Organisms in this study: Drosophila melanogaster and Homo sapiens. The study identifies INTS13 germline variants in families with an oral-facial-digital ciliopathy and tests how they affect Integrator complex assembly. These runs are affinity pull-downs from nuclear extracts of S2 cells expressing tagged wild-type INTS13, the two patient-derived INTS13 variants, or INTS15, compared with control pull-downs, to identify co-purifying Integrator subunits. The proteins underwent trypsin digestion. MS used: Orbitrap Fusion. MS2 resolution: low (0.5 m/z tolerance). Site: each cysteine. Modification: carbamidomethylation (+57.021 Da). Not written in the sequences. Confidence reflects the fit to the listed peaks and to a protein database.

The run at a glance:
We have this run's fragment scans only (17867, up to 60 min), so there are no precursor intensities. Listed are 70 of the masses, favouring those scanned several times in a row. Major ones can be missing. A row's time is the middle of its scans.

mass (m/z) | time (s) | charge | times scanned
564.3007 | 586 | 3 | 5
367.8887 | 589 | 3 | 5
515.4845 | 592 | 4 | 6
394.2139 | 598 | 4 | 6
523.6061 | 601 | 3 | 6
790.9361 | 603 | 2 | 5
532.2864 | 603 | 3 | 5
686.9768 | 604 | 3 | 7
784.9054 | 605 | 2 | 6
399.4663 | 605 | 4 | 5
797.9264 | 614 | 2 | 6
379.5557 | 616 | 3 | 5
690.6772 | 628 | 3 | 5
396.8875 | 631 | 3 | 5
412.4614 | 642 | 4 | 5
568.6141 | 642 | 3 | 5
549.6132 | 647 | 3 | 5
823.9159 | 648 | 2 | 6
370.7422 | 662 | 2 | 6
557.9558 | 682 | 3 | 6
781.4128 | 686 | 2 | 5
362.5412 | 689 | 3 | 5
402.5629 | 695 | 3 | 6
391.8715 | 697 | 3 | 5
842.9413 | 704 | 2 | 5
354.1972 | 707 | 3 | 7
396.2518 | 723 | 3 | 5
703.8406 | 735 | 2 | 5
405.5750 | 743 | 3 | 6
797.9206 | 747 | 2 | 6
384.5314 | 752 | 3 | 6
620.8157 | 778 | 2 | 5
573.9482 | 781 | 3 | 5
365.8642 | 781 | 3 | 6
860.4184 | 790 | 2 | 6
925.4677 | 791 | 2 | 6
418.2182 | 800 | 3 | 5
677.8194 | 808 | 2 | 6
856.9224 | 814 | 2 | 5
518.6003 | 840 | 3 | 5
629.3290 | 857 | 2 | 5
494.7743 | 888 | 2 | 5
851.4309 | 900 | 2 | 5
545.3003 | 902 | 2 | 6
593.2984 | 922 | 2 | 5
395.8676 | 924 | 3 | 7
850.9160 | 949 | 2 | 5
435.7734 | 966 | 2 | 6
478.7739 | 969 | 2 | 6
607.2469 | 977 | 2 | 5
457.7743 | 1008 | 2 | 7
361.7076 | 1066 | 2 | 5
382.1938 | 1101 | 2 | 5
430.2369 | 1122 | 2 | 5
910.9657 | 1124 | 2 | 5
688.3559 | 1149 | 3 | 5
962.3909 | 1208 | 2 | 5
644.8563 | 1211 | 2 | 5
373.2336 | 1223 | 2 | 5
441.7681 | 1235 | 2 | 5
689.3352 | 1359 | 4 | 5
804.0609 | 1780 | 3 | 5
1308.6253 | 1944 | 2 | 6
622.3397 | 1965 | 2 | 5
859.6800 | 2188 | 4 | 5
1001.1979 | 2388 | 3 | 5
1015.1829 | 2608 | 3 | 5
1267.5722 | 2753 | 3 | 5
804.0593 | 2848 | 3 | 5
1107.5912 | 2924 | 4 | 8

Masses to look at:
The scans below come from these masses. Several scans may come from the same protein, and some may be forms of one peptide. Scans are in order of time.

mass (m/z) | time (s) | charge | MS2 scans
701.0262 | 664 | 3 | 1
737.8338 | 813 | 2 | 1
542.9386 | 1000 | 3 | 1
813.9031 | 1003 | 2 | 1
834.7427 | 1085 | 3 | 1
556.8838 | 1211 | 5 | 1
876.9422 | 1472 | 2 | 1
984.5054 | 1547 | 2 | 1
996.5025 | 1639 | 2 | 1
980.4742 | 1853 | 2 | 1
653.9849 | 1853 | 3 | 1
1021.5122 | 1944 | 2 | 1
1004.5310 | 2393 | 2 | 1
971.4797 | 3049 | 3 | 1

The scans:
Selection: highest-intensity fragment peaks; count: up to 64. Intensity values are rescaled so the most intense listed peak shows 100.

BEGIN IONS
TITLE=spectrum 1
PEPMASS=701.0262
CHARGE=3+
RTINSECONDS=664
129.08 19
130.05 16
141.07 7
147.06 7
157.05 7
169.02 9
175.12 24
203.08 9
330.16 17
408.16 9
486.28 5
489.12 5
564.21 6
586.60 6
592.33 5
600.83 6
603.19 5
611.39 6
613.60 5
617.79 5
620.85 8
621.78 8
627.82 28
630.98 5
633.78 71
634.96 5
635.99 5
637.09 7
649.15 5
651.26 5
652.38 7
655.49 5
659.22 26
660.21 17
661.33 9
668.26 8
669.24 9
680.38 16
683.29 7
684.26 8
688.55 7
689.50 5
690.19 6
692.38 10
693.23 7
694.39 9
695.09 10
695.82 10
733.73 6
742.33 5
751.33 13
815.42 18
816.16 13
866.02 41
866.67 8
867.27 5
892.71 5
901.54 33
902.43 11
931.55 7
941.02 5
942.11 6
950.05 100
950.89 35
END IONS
Matched peaks: y1 +R 175.12; y6 659.22; y13^2+ 694.39; y14^2+ +N 751.33; y15^2+ +Q 815.42; y16^2+ +T 866.02; y17^2+ +A 901.54; y18^2+ +P 950.05; y18^3+ 633.78; b2 +TT 203.08; y1-H2O 157.05; y3-NH3 or y6^2+ 330.16
First choice: TTPATQNSRPSSTIPQSTAR [0.90]

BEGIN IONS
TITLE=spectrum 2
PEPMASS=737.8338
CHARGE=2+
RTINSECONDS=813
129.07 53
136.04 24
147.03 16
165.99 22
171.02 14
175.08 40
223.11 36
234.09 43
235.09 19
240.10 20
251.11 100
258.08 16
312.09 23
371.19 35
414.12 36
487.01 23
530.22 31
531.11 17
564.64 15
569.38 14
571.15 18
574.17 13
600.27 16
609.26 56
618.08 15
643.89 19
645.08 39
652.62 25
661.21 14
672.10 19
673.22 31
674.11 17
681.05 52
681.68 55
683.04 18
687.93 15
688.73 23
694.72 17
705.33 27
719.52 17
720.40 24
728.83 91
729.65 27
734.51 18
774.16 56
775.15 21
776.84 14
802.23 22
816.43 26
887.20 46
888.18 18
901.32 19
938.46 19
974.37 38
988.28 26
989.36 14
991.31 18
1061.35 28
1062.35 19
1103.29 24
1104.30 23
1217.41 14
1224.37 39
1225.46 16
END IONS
Matched peaks: y1 +R 175.08; y2 +H 312.09; y4 +SM 530.22; y5 +D 645.08; y6 +E 774.16; y7 +I 887.20; y8 +T 988.28; y9 +D 1103.29; y10 +N 1217.41; y10^2+ 609.26; y11^2+ +S 652.62; y12^2+ +G 681.68; b2 +IG 171.02; b3 +S 258.08; b5 +ND 487.01; b3-H2O 240.10; b6-NH3 571.15; precursor-H2O^2+ 728.83; y6 M+1 775.15; y7 M+1 888.18; y8 M+1 989.36
First choice: IGSNDTIEDSMHR [0.99]

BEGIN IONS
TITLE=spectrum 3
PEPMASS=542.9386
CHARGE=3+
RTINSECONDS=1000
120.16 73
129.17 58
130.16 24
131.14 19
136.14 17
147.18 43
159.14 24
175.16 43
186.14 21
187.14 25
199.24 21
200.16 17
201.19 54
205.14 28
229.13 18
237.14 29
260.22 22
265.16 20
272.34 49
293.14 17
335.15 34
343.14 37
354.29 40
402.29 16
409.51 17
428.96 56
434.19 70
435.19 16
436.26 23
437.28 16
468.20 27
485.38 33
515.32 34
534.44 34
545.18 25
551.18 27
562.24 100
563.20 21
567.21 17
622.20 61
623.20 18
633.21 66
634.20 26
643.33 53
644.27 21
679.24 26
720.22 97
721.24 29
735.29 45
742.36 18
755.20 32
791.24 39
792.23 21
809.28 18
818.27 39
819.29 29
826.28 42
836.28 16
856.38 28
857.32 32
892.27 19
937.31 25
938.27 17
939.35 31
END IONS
Matched peaks: y1 +R 175.16; y2 +C 335.15; y3 +V 434.19; y4 +Q 562.24; y5 +A 633.21; y6 +S 720.22; y7 +A 791.24; y8 +T 892.27; b2 +AN 186.14; b4 +LH 436.26; b5 +D 551.18; b6 +A 622.20; b7 +I 735.29; b8 +T 836.28; y4-NH3 545.18; y3 M+1 435.19; y4 M+1 563.20; b6 M+1 623.20; y5 M+1 634.20; y7 M+1 792.23
First choice: ANLHDAITASAQVCR [0.99]

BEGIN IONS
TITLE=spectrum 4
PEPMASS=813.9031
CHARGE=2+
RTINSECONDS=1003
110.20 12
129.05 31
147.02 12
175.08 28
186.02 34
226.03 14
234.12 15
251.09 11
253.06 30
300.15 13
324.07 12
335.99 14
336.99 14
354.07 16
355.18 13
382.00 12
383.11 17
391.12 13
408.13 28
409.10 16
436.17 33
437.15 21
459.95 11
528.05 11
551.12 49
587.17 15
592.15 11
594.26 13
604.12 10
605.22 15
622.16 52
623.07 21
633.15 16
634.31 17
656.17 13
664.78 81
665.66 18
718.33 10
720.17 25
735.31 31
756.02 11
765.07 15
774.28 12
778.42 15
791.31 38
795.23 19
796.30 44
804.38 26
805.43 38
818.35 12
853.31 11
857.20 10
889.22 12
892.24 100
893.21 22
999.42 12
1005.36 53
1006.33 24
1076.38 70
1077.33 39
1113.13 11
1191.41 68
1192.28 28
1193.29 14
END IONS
The same neutral mass as scan 3, in a different charge state and at about the same time. Recurring here: scan 3's b5, b6, b7, y1, y5, y6, y7 and y8.
Matched peaks: y1 +R 175.08; y5 633.15; y6 +S 720.17; y7 +A 791.31; y8 +T 892.24; y9 +I 1005.36; y10 +A 1076.38; y11 +D 1191.41; y12^2+ +H 664.78; y14^2+ +NL 778.42; b2 +AN 186.02; b4 +LH 436.17; b5 +D 551.12; b6 +A 622.16; b7 +I 735.31; y7-NH3 774.28; b6-H2O 604.12; b6-NH3 605.22; b8-H2O 818.35; a4 408.13; a6 594.26; b6 M+1 623.07; y8 M+1 893.21; y9 M+1 1006.33; y10 M+1 1077.33; y11 M+1 1192.28
First choice: ANLHDAITASAQVCR [0.99]

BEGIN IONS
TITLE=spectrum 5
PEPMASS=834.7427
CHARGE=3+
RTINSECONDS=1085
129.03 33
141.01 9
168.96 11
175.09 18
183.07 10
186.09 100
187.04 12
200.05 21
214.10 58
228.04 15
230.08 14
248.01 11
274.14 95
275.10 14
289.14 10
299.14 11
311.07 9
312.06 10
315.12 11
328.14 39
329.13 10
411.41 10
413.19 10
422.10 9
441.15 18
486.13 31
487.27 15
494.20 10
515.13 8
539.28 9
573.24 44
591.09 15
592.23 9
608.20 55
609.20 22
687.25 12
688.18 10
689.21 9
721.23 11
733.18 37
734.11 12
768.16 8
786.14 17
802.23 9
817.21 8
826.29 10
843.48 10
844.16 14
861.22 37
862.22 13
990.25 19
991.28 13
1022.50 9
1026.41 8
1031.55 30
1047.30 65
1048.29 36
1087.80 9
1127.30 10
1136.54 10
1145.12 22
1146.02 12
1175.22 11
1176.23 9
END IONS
Matched peaks: y1 +R 175.09; y2 +V 274.14; y4 +PD 486.13; y5 +S 573.24; y6 +C 733.18; y7 +Q 861.22; y8 +E 990.25; y9 +G 1047.30; y10 +Q 1175.22; y18^2+ 1031.55; y19^2+ +I 1087.80; y20^2+ +N 1145.12; b2 +NV 214.10; b3 +N 328.14; b4 +I 441.15; b9 1026.41; b10 +T 1127.30; b3-NH3 311.07; a2 186.09; a4 413.19; y15^2+ or y7-NH3 844.16; y6 M+1 734.11; y7 M+1 862.22; y8 M+1 991.28; y9 M+1 1048.29; y10 M+1 1176.23
First choice: NVNISCKPLTVTQGEQCSPDVR [0.99]

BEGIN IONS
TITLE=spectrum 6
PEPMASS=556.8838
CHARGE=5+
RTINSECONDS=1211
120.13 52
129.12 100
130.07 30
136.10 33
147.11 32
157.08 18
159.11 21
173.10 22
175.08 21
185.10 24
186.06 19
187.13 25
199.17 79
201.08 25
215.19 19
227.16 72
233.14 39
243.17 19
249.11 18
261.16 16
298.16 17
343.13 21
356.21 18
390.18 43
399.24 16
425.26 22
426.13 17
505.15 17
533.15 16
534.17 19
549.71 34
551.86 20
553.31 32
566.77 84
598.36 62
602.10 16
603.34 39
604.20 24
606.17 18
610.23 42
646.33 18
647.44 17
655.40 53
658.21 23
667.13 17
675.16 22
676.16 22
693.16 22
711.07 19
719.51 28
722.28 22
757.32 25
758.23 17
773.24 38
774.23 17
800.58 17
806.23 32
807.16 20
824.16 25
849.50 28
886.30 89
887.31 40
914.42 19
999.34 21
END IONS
Matched peaks: y1 +K 147.11; y3 +WG 390.18; y4 +D 505.15; y5 +P 602.10; y10^2+ 598.36; y11^2+ +N 655.40; y12^2+ +K 719.51; y14^2+ +PY 849.50; y14^3+ 566.77; y15^2+ +E 914.42; y2-NH3 187.13; b5-NH3 606.17; y1-H2O or b2^2+ 129.12; precursor-H2O^5+ 553.31; Imm-Y 136.10; Imm-W 159.11
First choice: QQQHTSMLEPYKNPNLLRPDWGK [0.99]

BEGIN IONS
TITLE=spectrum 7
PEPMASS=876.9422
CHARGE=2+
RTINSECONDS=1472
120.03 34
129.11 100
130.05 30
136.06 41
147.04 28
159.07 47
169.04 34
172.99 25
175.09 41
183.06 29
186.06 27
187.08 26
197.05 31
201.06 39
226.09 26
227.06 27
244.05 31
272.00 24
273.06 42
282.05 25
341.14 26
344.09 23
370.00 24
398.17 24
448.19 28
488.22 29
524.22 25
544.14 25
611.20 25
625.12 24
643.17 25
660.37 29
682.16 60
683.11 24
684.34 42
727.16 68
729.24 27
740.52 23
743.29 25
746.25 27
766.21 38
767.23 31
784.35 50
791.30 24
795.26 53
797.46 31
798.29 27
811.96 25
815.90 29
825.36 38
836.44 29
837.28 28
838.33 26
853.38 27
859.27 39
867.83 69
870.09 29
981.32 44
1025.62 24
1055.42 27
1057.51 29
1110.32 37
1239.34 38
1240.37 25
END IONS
Matched peaks: nothing assigned
First choice: no reliable match

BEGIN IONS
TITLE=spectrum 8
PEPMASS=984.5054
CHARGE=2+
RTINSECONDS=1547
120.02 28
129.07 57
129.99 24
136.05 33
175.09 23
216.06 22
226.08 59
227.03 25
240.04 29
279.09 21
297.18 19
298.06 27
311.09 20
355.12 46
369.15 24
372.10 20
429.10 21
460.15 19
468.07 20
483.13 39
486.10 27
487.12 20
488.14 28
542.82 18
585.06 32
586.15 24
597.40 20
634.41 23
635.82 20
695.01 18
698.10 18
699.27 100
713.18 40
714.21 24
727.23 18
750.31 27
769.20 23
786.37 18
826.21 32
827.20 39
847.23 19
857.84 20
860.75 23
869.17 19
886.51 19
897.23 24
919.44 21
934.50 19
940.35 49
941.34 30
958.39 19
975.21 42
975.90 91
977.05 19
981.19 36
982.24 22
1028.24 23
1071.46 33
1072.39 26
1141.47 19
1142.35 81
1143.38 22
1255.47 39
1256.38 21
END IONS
Matched peaks: y1 +R 175.09; y4 +PES 488.14; y6 +PN 699.27; y7 +Q 827.20; y8 +L 940.35; y9 +M 1071.46; y10 +A 1142.35; y11 +I 1255.47; b2 +KP 226.08; b3 +A 297.18; b5 +AD 483.13; b7 +MV 713.18; b8 +I 826.21; b9 +A 897.23; b10 +M 1028.24; b11 +L 1141.47; b3-H2O 279.09; precursor-H2O^2+ 975.21; b7 M+1 714.21; y8 M+1 941.34; y9 M+1 1072.39; y10 M+1 1143.38; y11 M+1 1256.38
First choice: KPAADMVIAMLQPNPESR [0.99]

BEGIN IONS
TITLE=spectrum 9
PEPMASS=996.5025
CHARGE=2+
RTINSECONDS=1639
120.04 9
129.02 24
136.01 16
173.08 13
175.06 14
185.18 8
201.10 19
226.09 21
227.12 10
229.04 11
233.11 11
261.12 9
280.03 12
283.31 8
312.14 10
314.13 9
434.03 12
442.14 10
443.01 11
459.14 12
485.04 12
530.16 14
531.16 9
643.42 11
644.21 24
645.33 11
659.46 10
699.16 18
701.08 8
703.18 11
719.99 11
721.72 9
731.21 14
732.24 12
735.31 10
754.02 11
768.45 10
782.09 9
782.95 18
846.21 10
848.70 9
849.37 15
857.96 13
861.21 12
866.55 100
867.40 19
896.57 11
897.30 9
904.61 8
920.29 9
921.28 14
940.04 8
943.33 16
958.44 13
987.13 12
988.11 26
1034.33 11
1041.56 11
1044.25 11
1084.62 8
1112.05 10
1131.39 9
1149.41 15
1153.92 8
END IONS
Matched peaks: y1 +R 175.06; y2 +H 312.14; y3 +F 459.14; y4 +A 530.16; y5 +L 643.42; y7 +NY 920.29; y13^2+ 754.02; y15^2+ +PQ 866.55; y16^2+ +F 940.04; b2 +IF 261.12; y3-NH3 442.14; a2 233.11; Imm-F 120.04; Imm-Y 136.01
First choice: IFPQGSDVDINYLAFHR [0.99]

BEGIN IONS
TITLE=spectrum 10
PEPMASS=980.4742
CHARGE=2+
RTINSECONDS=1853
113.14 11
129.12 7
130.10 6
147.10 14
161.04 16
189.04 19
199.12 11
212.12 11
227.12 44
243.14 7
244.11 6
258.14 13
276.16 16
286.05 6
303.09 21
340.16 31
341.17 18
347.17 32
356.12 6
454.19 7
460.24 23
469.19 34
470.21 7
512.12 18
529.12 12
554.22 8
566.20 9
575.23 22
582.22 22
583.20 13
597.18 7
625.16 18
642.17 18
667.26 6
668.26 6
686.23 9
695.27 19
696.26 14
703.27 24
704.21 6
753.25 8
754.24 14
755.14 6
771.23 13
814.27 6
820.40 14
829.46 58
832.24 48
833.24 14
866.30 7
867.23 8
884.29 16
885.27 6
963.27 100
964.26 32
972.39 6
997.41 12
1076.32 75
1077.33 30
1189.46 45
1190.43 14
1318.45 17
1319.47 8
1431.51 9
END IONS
Matched peaks: y1 +K 147.10; y2 +E 276.16; y3 +A 347.17; y4 +L 460.24; y5 +D 575.23; y6 +Q 703.27; y7 +E 832.24; y8 +M 963.27; y9 +L 1076.32; y10 +L 1189.46; y11 +E 1318.45; y12 +L 1431.51; y14^2+ +PE 829.46; b2 +GM 189.04; b3 +N 303.09; b5 +PE 529.12; b6 +L 642.17; b7 +E 771.23; b8 +L 884.29; b9 +L 997.41; y1-H2O 129.12; y2-H2O 258.14; y6-NH3 686.23; y7-H2O 814.27; y14-H2O^2+ 820.40; b3-NH3 286.05; b5-NH3 512.12; b6-NH3 625.16; b7-H2O 753.25; b7-NH3 754.24; b8-H2O 866.30; b8-NH3 867.23; a2 161.04; y6 M+1 704.21; b7-NH3 M+1 755.14; y7 M+1 833.24; b8 M+1 885.27; y8 M+1 964.26; y9 M+1 1077.33; y10 M+1 1190.43; y11 M+1 1319.47
First choice: GMNPELELLMEQDLAEK [0.99]

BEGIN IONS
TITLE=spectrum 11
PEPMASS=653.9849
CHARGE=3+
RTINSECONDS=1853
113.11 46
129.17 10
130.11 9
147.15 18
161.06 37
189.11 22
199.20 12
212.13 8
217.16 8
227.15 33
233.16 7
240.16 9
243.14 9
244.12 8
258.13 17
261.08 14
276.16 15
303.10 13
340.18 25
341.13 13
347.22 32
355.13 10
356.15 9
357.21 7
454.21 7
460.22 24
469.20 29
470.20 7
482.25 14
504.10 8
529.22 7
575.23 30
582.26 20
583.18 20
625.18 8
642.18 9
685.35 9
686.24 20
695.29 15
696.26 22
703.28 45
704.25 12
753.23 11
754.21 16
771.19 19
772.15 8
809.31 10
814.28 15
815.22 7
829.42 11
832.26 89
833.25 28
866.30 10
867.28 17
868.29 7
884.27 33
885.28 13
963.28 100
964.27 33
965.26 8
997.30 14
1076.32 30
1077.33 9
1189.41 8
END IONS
The same neutral mass as scan 10, at another charge and at about the same time. The peaks in common include that scan's y4, y5, y6, y7, y8, y9, y10 and y14^2+.
Matched peaks: y1 +K 147.15; y2 +E 276.16; y3 +A 347.22; y4 +L 460.22; y5 +D 575.23; y6 +Q 703.28; y7 +E 832.26; y8 +M 963.28; y8^2+ 482.25; y9 +L 1076.32; y10 +L 1189.41; y14^2+ 829.42; b2 +GM 189.11; b3 +N 303.10; b5 +PE 529.22; b6 +L 642.18; b7 +E 771.19; b8 +L 884.27; b9 +L 997.30; y2-H2O 258.13; y6-H2O 685.35; y6-NH3 686.24; y7-H2O 814.28; b6-NH3 625.18; b7-H2O 753.23; b7-NH3 754.21; b8-H2O 866.30; a2 161.06; y6 M+1 704.25; b7 M+1 772.15; y7 M+1 833.25; b8 M+1 885.28; y8 M+1 964.27; y9 M+1 1077.33
First choice: GMNPELELLMEQDLAEK [0.99]

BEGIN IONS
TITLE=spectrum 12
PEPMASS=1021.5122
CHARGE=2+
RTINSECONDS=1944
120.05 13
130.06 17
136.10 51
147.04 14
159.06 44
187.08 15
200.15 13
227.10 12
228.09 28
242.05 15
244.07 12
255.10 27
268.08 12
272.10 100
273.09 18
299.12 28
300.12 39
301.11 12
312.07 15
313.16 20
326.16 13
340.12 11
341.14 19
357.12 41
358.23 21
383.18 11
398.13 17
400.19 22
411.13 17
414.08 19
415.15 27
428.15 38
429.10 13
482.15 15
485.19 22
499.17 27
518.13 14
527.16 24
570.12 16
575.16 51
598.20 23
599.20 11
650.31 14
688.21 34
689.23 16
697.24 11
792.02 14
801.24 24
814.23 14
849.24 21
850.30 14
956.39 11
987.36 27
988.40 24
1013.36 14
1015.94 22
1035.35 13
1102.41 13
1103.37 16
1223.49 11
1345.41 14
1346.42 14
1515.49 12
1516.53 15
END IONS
Matched peaks: y1 +K 147.04; y2 +P 244.07; y3 +G 301.11; y5 +GG 415.15; y6 +C 575.16; y7 +L 688.21; y8 +L 801.24; y9 +W 987.36; y10 +D 1102.41; y12 +NE 1345.41; y14 +AV 1515.49; b2 +WI 300.12; b3 +G 357.12; b4 +A 428.15; b5 +V 527.16; b6 +A 598.20; b7 +V 697.24; y1-NH3 130.06; y2-NH3 227.10; y4-H2O 340.12; y5-NH3 398.13; b11-H2O 1223.49; a2 272.10; a4 400.19; a5 499.17; b4 M+1 429.10; b6 M+1 599.20; y7 M+1 689.23; y12 M+1 1346.42
First choice: WIGAVAVNEDWLLCGGGPK [0.99]

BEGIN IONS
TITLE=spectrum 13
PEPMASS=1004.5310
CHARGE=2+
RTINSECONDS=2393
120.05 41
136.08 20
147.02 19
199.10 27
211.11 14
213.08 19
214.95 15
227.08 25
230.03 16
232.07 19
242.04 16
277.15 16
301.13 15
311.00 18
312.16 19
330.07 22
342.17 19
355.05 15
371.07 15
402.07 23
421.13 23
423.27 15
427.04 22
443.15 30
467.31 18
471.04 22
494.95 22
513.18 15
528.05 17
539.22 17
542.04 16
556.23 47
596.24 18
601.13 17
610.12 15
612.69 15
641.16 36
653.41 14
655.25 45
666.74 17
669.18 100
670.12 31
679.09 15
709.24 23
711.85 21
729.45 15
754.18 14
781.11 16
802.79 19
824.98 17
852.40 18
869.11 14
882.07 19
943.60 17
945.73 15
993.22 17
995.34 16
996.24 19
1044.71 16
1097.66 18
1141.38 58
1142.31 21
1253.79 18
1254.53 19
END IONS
Matched peaks: y1 +K 147.02; y5 669.18; y9 1141.38; y10 +L 1254.53; b2 +LL 227.08; b5 +EEA 556.23; b6 +V 655.25; a2 199.10; precursor-H2O^2+ 995.34; Imm-F 120.05; Imm-Y 136.08; y5 M+1 670.12; y9 M+1 1142.31
First choice: LLEEAVVLPMLMPDYFK [0.99]

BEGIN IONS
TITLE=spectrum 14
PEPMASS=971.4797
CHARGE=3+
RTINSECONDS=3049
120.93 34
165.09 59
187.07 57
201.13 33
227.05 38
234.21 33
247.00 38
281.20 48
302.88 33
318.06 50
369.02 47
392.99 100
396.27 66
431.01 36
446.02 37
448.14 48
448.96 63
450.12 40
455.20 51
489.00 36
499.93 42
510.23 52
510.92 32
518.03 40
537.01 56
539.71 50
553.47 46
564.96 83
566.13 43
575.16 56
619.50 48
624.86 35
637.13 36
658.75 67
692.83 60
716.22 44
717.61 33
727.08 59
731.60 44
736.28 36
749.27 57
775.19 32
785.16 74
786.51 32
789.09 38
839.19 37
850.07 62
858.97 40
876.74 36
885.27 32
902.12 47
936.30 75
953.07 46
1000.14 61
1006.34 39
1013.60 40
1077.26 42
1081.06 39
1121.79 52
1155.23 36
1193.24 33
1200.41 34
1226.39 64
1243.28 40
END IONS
Matched peaks: nothing assigned
First choice: no reliable match

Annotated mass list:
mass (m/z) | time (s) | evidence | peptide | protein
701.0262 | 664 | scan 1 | TTPATQNSRPSSTIPQSTAR | Kat60
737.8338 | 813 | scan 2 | IGSNDTIEDSMHR | polo
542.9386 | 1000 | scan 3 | ANLHDAITASAQVCR | polo
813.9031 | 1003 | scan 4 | ANLHDAITASAQVCR | polo
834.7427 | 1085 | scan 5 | NVNISCKPLTVTQGEQCSPDVR | woc
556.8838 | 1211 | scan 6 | QQQHTSMLEPYKNPNLLRPDWGK | thoc6
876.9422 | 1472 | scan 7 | unassigned | -
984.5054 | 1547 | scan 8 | KPAADMVIAMLQPNPESR | polo
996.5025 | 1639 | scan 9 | IFPQGSDVDINYLAFHR | thoc6
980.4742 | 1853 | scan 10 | GMNPELELLMEQDLAEK | Mpp6
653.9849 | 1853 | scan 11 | GMNPELELLMEQDLAEK | Mpp6
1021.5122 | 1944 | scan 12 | WIGAVAVNEDWLLCGGGPK | thoc6
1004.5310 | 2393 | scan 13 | LLEEAVVLPMLMPDYFK | Kat60
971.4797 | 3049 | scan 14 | unassigned | -

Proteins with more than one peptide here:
- Scans 1 and 13: 2 peptides of Katanin p60 ATPase-containing subunit A1 (Kat60, A0A0B4KFL3). These scans cover residues 204-223 and 337-353 of its 605 residues.
- Scans 2, 3, 4 and 8: 3 peptides of Serine/threonine-protein kinase polo (polo, P52304). These scans cover residues 248-265, 297-309 and 332-346 of its 576 residues.
- Scans 6, 9 and 12: 3 peptides of THO complex subunit 6 (thoc6, Q9VTV1). These scans cover residues 55-71 and 185-226 of its 350 residues.